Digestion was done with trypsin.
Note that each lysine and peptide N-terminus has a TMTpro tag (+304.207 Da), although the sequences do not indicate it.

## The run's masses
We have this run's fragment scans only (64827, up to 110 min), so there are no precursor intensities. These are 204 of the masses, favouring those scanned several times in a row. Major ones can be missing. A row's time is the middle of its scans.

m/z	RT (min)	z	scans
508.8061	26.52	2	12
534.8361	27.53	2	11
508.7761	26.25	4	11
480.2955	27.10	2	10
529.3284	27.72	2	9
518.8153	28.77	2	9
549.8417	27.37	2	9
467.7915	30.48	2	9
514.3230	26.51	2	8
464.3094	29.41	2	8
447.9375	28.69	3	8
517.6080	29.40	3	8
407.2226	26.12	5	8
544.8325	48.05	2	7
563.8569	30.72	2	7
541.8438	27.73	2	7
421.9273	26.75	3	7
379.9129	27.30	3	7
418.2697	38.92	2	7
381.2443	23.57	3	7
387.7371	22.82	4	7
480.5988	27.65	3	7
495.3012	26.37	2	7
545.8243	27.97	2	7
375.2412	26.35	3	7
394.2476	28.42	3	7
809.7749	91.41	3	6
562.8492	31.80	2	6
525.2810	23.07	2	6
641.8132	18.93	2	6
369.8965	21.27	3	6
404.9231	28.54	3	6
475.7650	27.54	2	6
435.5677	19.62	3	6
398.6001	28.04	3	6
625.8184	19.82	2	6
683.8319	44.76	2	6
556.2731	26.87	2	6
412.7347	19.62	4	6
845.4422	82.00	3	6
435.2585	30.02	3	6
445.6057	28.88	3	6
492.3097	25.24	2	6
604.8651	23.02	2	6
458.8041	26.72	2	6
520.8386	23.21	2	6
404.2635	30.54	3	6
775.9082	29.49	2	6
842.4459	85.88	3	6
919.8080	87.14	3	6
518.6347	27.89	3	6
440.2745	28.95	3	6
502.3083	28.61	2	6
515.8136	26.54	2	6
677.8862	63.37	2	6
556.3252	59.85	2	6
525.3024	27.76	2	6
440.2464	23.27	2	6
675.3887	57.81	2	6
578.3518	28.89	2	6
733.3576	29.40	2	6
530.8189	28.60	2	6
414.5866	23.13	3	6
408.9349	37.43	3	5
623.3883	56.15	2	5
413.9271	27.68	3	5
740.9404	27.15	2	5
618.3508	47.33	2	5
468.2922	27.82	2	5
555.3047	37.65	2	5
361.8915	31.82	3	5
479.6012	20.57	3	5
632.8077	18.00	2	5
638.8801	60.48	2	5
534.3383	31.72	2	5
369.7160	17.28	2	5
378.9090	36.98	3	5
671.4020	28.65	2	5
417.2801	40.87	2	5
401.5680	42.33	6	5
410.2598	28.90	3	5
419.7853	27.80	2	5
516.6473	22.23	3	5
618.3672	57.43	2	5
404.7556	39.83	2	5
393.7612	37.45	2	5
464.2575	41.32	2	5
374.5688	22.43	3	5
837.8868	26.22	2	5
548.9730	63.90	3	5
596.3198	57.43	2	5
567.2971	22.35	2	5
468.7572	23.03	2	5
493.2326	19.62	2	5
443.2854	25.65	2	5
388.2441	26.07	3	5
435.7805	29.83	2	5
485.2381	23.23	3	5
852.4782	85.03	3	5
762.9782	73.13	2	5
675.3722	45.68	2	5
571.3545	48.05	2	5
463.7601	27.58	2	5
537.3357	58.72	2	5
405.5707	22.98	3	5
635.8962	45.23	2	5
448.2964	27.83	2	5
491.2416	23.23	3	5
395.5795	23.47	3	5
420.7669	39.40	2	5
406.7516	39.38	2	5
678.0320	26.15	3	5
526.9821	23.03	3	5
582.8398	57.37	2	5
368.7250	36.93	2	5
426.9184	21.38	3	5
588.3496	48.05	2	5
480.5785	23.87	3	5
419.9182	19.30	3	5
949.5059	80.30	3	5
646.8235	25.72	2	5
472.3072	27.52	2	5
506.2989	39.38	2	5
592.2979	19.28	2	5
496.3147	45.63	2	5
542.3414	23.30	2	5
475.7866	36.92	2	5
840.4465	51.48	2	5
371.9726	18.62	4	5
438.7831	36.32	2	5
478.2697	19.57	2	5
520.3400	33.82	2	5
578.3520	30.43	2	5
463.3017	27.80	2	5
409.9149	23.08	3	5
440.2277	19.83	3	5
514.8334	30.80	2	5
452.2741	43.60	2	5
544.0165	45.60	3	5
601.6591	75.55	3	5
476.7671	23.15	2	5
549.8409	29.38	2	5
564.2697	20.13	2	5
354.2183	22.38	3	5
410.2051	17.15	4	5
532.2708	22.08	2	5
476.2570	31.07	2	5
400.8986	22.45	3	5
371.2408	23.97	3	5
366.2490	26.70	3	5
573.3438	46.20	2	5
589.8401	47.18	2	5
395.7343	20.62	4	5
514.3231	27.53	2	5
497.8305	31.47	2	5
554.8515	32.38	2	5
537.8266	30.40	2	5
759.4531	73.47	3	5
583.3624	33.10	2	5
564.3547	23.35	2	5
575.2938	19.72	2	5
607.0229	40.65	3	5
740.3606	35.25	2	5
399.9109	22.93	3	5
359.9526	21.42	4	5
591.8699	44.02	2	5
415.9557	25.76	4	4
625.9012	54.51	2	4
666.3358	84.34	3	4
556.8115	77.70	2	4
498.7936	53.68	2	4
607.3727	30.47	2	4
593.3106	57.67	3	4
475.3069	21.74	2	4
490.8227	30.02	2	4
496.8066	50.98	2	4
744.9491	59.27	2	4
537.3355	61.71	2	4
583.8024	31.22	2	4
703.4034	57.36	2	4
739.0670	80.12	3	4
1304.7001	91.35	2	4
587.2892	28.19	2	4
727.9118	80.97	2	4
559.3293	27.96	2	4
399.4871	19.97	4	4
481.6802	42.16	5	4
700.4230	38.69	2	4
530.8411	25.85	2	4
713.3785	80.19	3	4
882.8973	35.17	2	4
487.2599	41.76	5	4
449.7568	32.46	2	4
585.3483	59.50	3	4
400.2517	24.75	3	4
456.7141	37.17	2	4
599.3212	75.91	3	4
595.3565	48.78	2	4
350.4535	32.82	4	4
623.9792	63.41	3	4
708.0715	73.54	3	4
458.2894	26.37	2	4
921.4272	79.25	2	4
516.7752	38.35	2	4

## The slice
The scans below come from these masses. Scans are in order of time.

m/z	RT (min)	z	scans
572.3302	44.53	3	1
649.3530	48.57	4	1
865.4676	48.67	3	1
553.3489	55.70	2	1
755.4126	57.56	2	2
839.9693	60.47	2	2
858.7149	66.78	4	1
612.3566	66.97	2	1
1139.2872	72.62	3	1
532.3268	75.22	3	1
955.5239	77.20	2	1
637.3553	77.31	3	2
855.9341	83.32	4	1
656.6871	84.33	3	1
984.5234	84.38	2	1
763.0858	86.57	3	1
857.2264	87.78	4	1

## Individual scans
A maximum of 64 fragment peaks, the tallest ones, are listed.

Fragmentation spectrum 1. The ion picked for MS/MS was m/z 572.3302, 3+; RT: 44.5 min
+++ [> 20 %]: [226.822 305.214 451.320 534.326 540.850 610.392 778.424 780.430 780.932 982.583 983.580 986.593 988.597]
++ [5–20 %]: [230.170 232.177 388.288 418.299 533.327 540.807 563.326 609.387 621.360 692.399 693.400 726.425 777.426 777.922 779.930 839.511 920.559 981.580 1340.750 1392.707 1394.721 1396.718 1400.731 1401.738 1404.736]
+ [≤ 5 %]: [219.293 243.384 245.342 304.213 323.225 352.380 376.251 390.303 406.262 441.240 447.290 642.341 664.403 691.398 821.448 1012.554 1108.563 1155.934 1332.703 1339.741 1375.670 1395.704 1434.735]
Explained peaks:
- 451.320: y1 +K
- 304.213: y2^2 +R
- 1339.741: y9
- 376.251: b1 +A
- 447.290: b2 +A
- 534.326: b3 +S
- 621.360: b4 +S
- 1108.563: b8
- 305.214: tag ion
- 1340.750: y9 M+1
Proposed sequence: AASSQMLDRK
Confidence: good

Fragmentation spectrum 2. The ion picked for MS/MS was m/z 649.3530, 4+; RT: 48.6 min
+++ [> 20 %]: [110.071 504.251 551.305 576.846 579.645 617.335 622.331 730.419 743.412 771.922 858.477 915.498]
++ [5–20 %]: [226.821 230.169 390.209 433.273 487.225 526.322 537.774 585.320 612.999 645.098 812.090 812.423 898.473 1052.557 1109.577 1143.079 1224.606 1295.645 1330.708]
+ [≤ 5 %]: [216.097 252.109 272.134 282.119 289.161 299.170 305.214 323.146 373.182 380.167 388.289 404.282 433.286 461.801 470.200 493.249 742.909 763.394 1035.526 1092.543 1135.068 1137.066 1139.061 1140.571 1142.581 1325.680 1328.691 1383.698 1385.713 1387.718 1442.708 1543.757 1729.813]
Explained peaks:
- 289.161: y2 +NR
- 390.209: y3 +T
- 504.251: y4 +N
- 617.335: y5 +L
- 730.419: y6 +L
- 858.477: y7 +Q
- 915.498: y8 +G
- 1052.557: y9 +H
- 1109.577: y10 +G
- 1224.606: y11 +D
- 1295.645: y12 +A
- 1442.708: y13 +F
- 1543.757: y14 +T
- 1729.813: y16 +GE
- 433.273: b1 +Q
- 433.286: b2^2 +K
- 461.801: b3^2 +G
- 526.322: b4^2 +E
- 576.846: b5^2 +T
- 743.412: b8^2 +FAD
- 771.922: b9^2 +G
- 579.645: b11^3 +HG
- 622.331: b12^3 +Q
- 272.134: y2-17
- 373.182: y3-17
- 487.225: y4-17
- 898.473: y8-17
- 1035.526: y9-17
- 1092.543: y10-17
- 645.098: precursor-17^4
- 216.097: int(NT)
- 252.109: int(GHG)
- 299.170: int(GQL)
- 323.146: int(HGQ)
- 380.167: int(GHGQ)
- 110.071: immonium H
- 305.214: tag ion
Proposed sequence: QKGETFADGHGQLLNTNR
Confidence: firm

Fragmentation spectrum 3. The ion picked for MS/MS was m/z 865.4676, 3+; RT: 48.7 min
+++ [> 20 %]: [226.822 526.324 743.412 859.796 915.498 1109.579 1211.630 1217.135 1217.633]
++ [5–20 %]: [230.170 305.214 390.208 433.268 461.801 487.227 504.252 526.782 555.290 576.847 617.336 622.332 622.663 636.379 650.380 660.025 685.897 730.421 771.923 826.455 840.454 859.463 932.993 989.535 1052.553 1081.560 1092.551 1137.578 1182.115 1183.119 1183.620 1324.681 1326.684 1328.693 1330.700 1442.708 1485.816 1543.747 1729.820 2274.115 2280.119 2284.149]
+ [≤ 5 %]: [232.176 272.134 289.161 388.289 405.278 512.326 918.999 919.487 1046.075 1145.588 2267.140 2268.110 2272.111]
Same neutral mass as scan 2, in a different charge state and at about the same time. The peaks in common include that scan's y5, y6, y8, y9, y10, y13, y14 and y16.
Explained peaks:
- 289.161: y2 +NR
- 390.208: y3 +T
- 504.252: y4 +N
- 617.336: y5 +L
- 730.421: y6 +L
- 915.498: y8 +GQ
- 1052.553: y9 +H
- 526.782: y9^2
- 1109.579: y10 +G
- 555.290: y10^2
- 1442.708: y13 +FAD
- 1543.747: y14 +T
- 1729.820: y16 +GE
- 1081.560: y17^2 +K
- 433.268: b1 +Q
- 461.801: b3^2 +KG
- 526.324: b4^2 +E
- 576.847: b5^2 +T
- 650.380: b6^2 +F
- 685.897: b7^2 +A
- 1485.816: b8 +D
- 743.412: b8^2
- 771.923: b9^2 +G
- 840.454: b10^2 +H
- 932.993: b12^2 +GQ
- 989.535: b13^2 +L
- 1046.075: b14^2 +L
- 272.134: y2-17
- 487.227: y4-17
- 1092.551: y10-17
- 405.278: a1
- 859.463: precursor-18^3
- 859.796: precursor-17^3
- 305.214: tag ion
Proposed sequence: QKGETFADGHGQLLNTNR
Confidence: firm

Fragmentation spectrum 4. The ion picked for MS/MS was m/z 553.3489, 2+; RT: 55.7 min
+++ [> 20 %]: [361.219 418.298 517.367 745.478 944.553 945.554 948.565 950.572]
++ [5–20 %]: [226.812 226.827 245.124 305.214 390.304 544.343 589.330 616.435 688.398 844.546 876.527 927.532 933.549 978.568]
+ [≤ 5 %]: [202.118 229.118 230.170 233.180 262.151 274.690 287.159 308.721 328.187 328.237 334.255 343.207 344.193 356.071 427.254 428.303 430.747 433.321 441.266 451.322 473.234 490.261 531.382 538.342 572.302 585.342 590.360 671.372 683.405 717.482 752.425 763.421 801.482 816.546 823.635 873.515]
Explained peaks:
- 262.151: y2 +SR
- 361.219: y3 +V
- 490.261: y4 +E
- 589.330: y5 +V
- 688.398: y6 +V
- 418.298: b1 +I
- 517.367: b2 +V
- 616.435: b3 +V
- 745.478: b4 +E
- 844.546: b5 +V
- 245.124: y2-17
- 343.207: y3-18
- 344.193: y3-17
- 473.234: y4-17
- 572.302: y5-17
- 671.372: y6-17
- 390.304: a1
- 717.482: a4
- 816.546: a5
- 544.343: precursor-18^2
- 328.187: int(VVE)
- 427.254: int(VVEV)
- 305.214: tag ion
Proposed sequence: IVVEVSR
Confidence: firm

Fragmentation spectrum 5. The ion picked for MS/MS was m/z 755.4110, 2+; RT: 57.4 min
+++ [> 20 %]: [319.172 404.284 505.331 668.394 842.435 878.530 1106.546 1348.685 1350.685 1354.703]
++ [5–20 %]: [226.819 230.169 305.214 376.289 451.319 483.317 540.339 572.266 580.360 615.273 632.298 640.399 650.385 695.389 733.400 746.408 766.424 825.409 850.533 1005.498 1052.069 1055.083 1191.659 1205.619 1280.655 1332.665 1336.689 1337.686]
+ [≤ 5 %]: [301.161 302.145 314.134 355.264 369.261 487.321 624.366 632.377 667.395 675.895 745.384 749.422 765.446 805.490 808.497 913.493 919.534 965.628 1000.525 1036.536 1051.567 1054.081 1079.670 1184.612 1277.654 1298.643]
Explained peaks:
- 451.319: y1 +K
- 580.360: y2 +E
- 695.389: y3 +D
- 505.331: b2 +SL
- 668.394: b3 +Y
- 487.321: b2-18
- 650.385: b3-18
- 640.399: a3
- 746.408: precursor-18^2
- 305.214: tag ion
Proposed sequence: SLYM(+15.99)DEK
Confidence: firm
Probably co-isolated: KIDNPSSFADEK, 3+, precursor 755.10. Ions: y4 766.424, y5 913.493, b3 965.628, y6 1000.525, b4 1079.670, y8 1184.612

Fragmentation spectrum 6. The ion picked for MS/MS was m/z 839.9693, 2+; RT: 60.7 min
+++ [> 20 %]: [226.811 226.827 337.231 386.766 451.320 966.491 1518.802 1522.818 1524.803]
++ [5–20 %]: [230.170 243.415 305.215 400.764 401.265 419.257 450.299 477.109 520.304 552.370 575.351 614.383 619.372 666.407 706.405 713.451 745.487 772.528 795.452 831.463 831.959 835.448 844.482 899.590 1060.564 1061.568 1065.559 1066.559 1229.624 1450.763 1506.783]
Explained peaks:
- 451.320: y1 +K
- 614.383: y2 +Y
- 713.451: y3 +V
- 419.257: b1 +N
- 575.351: b2 +R
- 966.491: b5 +FDE
- 1065.559: b6 +V
- 831.463: precursor-17^2
- 305.215: tag ion
- 831.959: precursor-17^2 M+1
Proposed sequence: NRFDEVYK
Confidence: tentative

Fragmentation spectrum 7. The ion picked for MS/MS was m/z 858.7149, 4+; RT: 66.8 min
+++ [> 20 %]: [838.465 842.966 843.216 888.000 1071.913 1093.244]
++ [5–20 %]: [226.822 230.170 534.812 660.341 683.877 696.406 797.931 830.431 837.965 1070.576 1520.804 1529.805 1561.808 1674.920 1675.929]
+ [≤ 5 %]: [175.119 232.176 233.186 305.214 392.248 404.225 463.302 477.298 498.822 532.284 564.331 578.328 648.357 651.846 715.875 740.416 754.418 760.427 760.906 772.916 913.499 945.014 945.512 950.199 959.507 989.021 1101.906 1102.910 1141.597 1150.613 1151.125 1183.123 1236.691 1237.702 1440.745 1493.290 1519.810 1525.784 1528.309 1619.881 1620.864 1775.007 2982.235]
Explained peaks:
- 175.119: y1 +R
- 404.225: y3 +TQ
- 532.284: y4 +Q
- 660.341: y6 +GA
- 959.507: y8 +LW
- 696.406: y9^2 +K
- 1674.920: y12 +PAD
- 837.965: y12^2
- 945.014: y14^2 +DV
- 1520.804: y22^2
- 760.906: y22^4
- 392.248: b1 +S
- 477.298: b3^2 +EK
- 534.812: b4^2 +D
- 578.328: b5^2 +S
- 651.846: b6^2 +M(+15.99)
- 715.875: b8^2 +GA
- 1620.864: b22-17^2
- 305.214: tag ion
- 838.465: y12^2 M+1
- 945.512: y14^2 M+1
- 1675.929: y12 M+1
Proposed sequence: SEKDSM(+15.99)GAIDVPADKLWGAQTQR
Confidence: firm

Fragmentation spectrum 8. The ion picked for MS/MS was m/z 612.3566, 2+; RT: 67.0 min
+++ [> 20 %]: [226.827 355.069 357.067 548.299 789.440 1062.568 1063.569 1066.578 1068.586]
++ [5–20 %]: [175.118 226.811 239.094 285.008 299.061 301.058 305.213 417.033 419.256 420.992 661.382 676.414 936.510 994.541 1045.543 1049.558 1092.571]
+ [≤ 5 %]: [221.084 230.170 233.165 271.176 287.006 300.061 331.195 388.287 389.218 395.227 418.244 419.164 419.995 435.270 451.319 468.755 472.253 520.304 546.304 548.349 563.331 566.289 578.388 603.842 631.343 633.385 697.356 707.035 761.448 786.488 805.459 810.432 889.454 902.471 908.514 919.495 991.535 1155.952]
Explained peaks:
- 175.118: y1 +R
- 435.270: y3 +FL
- 563.331: y4 +Q
- 676.414: y5 +L
- 805.459: y6 +E
- 419.256: b1 +N
- 548.299: b2 +E
- 661.382: b3 +L
- 789.440: b4 +Q
- 936.510: b5 +F
- 271.176: y2-17
- 418.244: y3-17
- 546.304: y4-17
- 520.304: a2
- 633.385: a3
- 761.448: a4
- 908.514: a5
- 603.842: precursor-17^2
- 389.218: int(LQF)
- 305.213: tag ion
Proposed sequence: NELQFLR
Confidence: firm

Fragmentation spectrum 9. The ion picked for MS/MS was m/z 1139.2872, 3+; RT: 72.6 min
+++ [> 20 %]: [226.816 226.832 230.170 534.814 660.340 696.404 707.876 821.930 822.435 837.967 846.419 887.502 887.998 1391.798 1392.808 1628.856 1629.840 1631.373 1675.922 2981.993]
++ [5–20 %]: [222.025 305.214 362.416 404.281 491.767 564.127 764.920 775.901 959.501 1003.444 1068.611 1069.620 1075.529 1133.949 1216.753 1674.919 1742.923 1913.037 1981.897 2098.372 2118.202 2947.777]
Relative to scan 7, this peptide measures about 15.99 Da lighter. The peaks in common include scan 7's b4^2, y6, y8, y9^2, y12 and y12^2. Shifted by that mass, divided by the ion's charge: that scan's b8^2 to 707.876.
Explained peaks:
- 660.340: y6
- 846.419: y7 +W
- 959.501: y8 +L
- 1391.798: y9 +K
- 696.404: y9^2
- 1674.919: y12 +PAD
- 837.967: y12^2
- 887.502: y13^2 +V
- 1068.611: b4
- 534.814: b4^2
- 707.876: b8^2
- 821.930: b10^2 +ID
- 305.214: tag ion
- 822.435: b10^2 M+1
- 887.998: y13^2 M+1
- 1069.620: b4 M+1
- 1392.808: y9 M+1
- 1675.922: y12 M+1
Proposed sequence: SEKDSMGAIDVPADKLWGAQTQR
Confidence: good

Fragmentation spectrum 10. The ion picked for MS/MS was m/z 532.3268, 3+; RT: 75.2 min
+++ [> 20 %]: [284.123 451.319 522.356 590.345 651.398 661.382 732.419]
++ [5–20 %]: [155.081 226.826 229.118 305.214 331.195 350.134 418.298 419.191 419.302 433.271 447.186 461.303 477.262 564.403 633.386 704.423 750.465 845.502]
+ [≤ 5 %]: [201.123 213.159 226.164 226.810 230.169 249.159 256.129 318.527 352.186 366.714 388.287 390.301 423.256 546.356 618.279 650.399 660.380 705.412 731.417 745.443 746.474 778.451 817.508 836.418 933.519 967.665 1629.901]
Explained peaks:
- 451.319: y1 +K
- 226.164: y1^2
- 522.356: y2 +A
- 651.398: y3 +E
- 750.465: y4 +V
- 477.262: b2 +GD
- 590.345: b3 +L
- 661.382: b4 +A
- 732.419: b5 +A
- 845.502: b6 +I
- 633.386: y3-18
- 704.423: a5
- 817.508: a6
- 201.123: int(DL-28)
- 213.159: int(IV)
- 229.118: int(DL)
- 305.214: tag ion
Proposed sequence: GDLAAIVEAK
Confidence: firm

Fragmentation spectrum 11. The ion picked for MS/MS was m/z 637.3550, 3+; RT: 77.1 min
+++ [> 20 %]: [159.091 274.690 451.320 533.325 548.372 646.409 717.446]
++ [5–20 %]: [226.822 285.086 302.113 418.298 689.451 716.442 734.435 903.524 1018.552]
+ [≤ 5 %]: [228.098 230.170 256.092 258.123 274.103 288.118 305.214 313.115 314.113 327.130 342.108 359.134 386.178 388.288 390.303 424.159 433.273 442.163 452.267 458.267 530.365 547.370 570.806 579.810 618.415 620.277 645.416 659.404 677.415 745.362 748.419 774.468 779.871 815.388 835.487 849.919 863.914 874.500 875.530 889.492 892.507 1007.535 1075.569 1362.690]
Explained peaks:
- 451.320: y1 +K
- 548.372: y2 +P
- 274.690: y2^2
- 677.415: y3 +E
- 734.435: y4 +G
- 835.487: y5 +T
- 892.507: y6 +G
- 1007.535: y7 +D
- 418.298: b1 +L
- 533.325: b2 +D
- 646.409: b3 +L
- 717.446: b4 +A
- 903.524: b5 +W
- 1018.552: b6 +D
- 1075.569: b7 +G
- 1362.690: b10 +TGE
- 530.365: y2-18
- 659.404: y3-18
- 874.500: y6-18
- 390.303: a1
- 618.415: a3
- 689.451: a4
- 875.530: a5
- 256.092: int(DGT-18)
- 258.123: int(AW)
- 274.103: int(DGT)
- 288.118: int(TGE)
- 302.113: int(WD)
- 359.134: int(WDG)
- 159.091: immonium W
- 305.214: tag ion
Proposed sequence: LDLAWDGTGEPK
Confidence: firm

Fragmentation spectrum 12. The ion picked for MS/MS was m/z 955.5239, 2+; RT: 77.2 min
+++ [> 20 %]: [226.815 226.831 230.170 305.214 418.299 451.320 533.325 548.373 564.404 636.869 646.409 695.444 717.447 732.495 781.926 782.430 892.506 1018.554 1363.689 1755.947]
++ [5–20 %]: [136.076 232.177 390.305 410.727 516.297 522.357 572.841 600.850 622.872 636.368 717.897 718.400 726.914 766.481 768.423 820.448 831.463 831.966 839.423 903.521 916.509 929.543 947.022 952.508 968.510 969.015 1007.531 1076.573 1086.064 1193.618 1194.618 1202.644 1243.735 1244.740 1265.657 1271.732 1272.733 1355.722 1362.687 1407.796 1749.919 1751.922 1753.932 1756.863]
The same neutral mass as scan 11, in a different charge state and at about the same time. Shared peaks include scan 11's b4, b5, b6, b10, y1, y2, y6 and y7.
Explained peaks:
- 451.320: y1 +K
- 548.373: y2 +P
- 892.506: y6
- 1007.531: y7 +D
- 1193.618: y8 +W
- 418.299: b1 +L
- 533.325: b2 +D
- 646.409: b3 +L
- 717.447: b4 +A
- 903.521: b5 +W
- 1018.554: b6 +D
- 1362.687: b10
- 390.305: a1
- 947.022: precursor-17^2
- 305.214: tag ion
- 1194.618: y8 M+1
Proposed sequence: LDLAWDGTGEPK
Confidence: good
Probably co-isolated: ERTELPIGAYQVSGEYAMIK, 3+, precursor 955.19. Ions: y2 564.404, y3 695.444, y4 766.481, b4 820.448, y5 929.543, y8 1202.644, b9 1271.732

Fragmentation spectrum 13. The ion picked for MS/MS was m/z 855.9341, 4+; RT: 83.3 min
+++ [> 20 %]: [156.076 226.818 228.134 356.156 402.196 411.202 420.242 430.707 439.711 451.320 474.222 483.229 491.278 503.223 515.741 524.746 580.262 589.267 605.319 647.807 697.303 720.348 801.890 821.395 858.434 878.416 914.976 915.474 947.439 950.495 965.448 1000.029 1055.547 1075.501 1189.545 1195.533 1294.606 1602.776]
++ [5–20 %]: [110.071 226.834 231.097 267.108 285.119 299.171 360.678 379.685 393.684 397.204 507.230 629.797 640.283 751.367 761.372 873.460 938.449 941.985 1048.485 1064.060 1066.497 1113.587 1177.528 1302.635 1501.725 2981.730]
Explained peaks:
- 156.076: y1 +H
- 285.119: y2 +E
- 356.156: y3 +A
- 503.223: y4 +F
- 640.283: y5 +H
- 697.303: y6 +G
- 938.449: y8 +LQ
- 1075.501: y9 +H
- 1189.545: y10 +N
- 1302.635: y11 +I
- 1501.725: y13 +AQ
- 751.367: y13^2
- 1602.776: y14 +T
- 801.890: y14^2
- 858.434: y15^2 +L
- 914.976: y16^2 +L
- 950.495: y17^2 +A
- 1000.029: y18^2 +V
- 1064.060: y19^2 +Q
- 1113.587: y20^2 +V
- 420.242: b1 +D
- 491.278: b2 +A
- 605.319: b3 +N
- 720.348: b4 +D
- 821.395: b5 +T
- 878.416: b6 +G
- 965.448: b7 +S
- 1066.497: b8 +T
- 1195.533: b9 +E
- 1294.606: b10 +V
- 267.108: y2-18
- 941.985: y17-17^2
- 1055.547: y19-17^2
- 947.439: b7-18
- 1048.485: b8-18
- 1177.528: b9-18
- 228.134: int(VQ)
- 231.097: int(TE)
- 299.171: int(QVA)
- 110.071: immonium H
- 915.474: y16^2 M+1
Proposed sequence: DANDTGSTEVQVALLTAQINHLQGHFAEH
Confidence: firm

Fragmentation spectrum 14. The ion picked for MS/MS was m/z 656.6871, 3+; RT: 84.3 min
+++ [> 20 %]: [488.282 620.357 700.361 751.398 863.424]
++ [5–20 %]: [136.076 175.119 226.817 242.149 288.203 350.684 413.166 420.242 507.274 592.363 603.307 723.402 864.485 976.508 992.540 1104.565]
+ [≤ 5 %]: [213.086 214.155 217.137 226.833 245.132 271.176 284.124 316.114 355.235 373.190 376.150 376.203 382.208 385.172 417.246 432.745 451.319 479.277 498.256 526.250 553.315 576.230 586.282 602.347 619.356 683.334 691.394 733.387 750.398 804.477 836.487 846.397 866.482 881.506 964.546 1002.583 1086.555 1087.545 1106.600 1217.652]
Explained peaks:
- 175.119: y1 +R
- 288.203: y2 +L
- 417.246: y3 +E
- 488.282: y4 +A
- 603.307: y5 +D
- 700.361: y6 +P
- 350.684: y6^2
- 863.424: y7 +Y
- 976.508: y8 +L
- 1104.565: y9 +Q
- 1217.652: y10 +L
- 420.242: b1 +D
- 507.274: b2 +S
- 620.357: b3 +L
- 751.398: b4 +M
- 864.485: b5 +L
- 992.540: b6 +Q
- 271.176: y2-17
- 586.282: y5-17
- 683.334: y6-17
- 846.397: y7-17
- 1086.555: y9-18
- 1087.545: y9-17
- 602.347: b3-18
- 733.387: b4-18
- 479.277: a2
- 592.363: a3
- 723.402: a4
- 836.487: a5
- 964.546: a6
- 213.086: int(PD)
- 214.155: int(LQ-28)
- 217.137: int(LM-28)
- 242.149: int(LQ)
- 245.132: int(LM)
- 284.124: int(PDA)
- 316.114: int(DAE)
- 355.235: int(LQL)
- 373.190: int(MLQ)
- 376.150: int(YPD)
- 413.166: int(PDAE)
- 526.250: int(PDAEL)
- 136.076: immonium Y
Proposed sequence: DSLMLQLYPDAELR
Confidence: firm

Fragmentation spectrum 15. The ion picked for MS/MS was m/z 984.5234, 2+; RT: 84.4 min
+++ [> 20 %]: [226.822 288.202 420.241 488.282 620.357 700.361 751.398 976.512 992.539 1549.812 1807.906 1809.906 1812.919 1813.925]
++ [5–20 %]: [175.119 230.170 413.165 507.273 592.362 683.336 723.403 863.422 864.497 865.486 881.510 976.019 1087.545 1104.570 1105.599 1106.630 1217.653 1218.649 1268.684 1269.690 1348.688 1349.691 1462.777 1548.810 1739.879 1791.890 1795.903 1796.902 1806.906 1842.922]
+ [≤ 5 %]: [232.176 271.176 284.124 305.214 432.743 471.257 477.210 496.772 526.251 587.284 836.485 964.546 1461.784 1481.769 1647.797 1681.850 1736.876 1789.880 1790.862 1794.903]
The same neutral mass as scan 14, in a different charge state and at about the same time. The peaks in common include that scan's y1, y2, y4, y6, y7, y8, y9 and y10.
Explained peaks:
- 175.119: y1 +R
- 288.202: y2 +L
- 488.282: y4 +AE
- 700.361: y6 +PD
- 863.422: y7 +Y
- 976.512: y8 +L
- 1104.570: y9 +Q
- 1217.653: y10 +L
- 1348.688: y11 +M
- 1461.784: y12 +L
- 1548.810: y13 +S
- 420.241: b1 +D
- 507.273: b2 +S
- 620.357: b3 +L
- 751.398: b4 +M
- 992.539: b6 +LQ
- 1268.684: b8 +LY
- 271.176: y2-17
- 471.257: y4-17
- 683.336: y6-17
- 1087.545: y9-17
- 592.362: a3
- 723.403: a4
- 964.546: a6
- 976.019: precursor-17^2
- 284.124: int(PDA)
- 413.165: int(PDAE)
- 526.251: int(PDAEL)
- 305.214: tag ion
- 1218.649: y10 M+1
- 1349.691: y11 M+1
Proposed sequence: DSLMLQLYPDAELR
Confidence: firm

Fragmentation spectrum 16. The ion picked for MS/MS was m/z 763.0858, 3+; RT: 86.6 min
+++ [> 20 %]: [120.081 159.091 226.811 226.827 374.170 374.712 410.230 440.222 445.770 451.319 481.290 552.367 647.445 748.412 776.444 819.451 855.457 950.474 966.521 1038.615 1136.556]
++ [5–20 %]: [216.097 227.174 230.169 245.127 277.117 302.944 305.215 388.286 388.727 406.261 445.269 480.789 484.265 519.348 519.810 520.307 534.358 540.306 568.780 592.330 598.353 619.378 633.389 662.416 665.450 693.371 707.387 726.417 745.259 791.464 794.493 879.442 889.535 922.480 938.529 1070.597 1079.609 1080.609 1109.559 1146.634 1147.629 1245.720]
Explained peaks:
- 451.319: y1 +K
- 552.367: y2 +T
- 665.450: y3 +I
- 794.493: y4 +E
- 1038.615: y6 +PF
- 519.810: y6^2
- 592.330: b3 +SEA
- 693.371: b4 +T
- 879.442: b6 +EG
- 950.474: b7 +A
- 1136.556: b8 +W
- 534.358: y2-18
- 647.445: y3-18
- 922.480: a7
- 374.170: int(PFE)
- 120.081: immonium F
- 159.091: immonium W
- 305.215: tag ion
- 520.307: y6^2 M+1
Proposed sequence: SEATEGAWIPFEITK
Confidence: firm

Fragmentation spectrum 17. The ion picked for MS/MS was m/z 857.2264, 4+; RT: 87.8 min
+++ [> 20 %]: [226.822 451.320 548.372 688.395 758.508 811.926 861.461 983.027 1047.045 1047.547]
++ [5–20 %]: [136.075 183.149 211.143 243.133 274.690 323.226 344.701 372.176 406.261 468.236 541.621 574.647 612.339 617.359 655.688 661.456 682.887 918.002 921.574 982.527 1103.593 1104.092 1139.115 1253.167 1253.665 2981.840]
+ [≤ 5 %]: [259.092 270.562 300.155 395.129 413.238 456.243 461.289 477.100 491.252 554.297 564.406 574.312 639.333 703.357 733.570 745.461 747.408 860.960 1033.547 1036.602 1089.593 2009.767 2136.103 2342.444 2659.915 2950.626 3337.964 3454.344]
Explained peaks: none made
Proposed sequence: no peptide assigned

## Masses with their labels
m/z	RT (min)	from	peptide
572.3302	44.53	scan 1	AASSQMLDRK
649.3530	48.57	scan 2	QKGETFADGHGQLLNTNR
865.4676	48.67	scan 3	QKGETFADGHGQLLNTNR
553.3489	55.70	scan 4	IVVEVSR
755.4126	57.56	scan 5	SLYM(+15.99)DEK
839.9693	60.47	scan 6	NRFDEVYK (uncertain)
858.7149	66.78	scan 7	SEKDSM(+15.99)GAIDVPADKLWGAQTQR
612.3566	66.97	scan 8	NELQFLR
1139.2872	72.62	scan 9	SEKDSMGAIDVPADKLWGAQTQR
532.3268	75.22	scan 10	GDLAAIVEAK
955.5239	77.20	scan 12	LDLAWDGTGEPK
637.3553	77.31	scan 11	LDLAWDGTGEPK
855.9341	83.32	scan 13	DANDTGSTEVQVALLTAQINHLQGHFAEH
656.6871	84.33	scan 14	DSLMLQLYPDAELR
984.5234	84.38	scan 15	DSLMLQLYPDAELR
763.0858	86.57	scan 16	SEATEGAWIPFEITK
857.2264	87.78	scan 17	unknown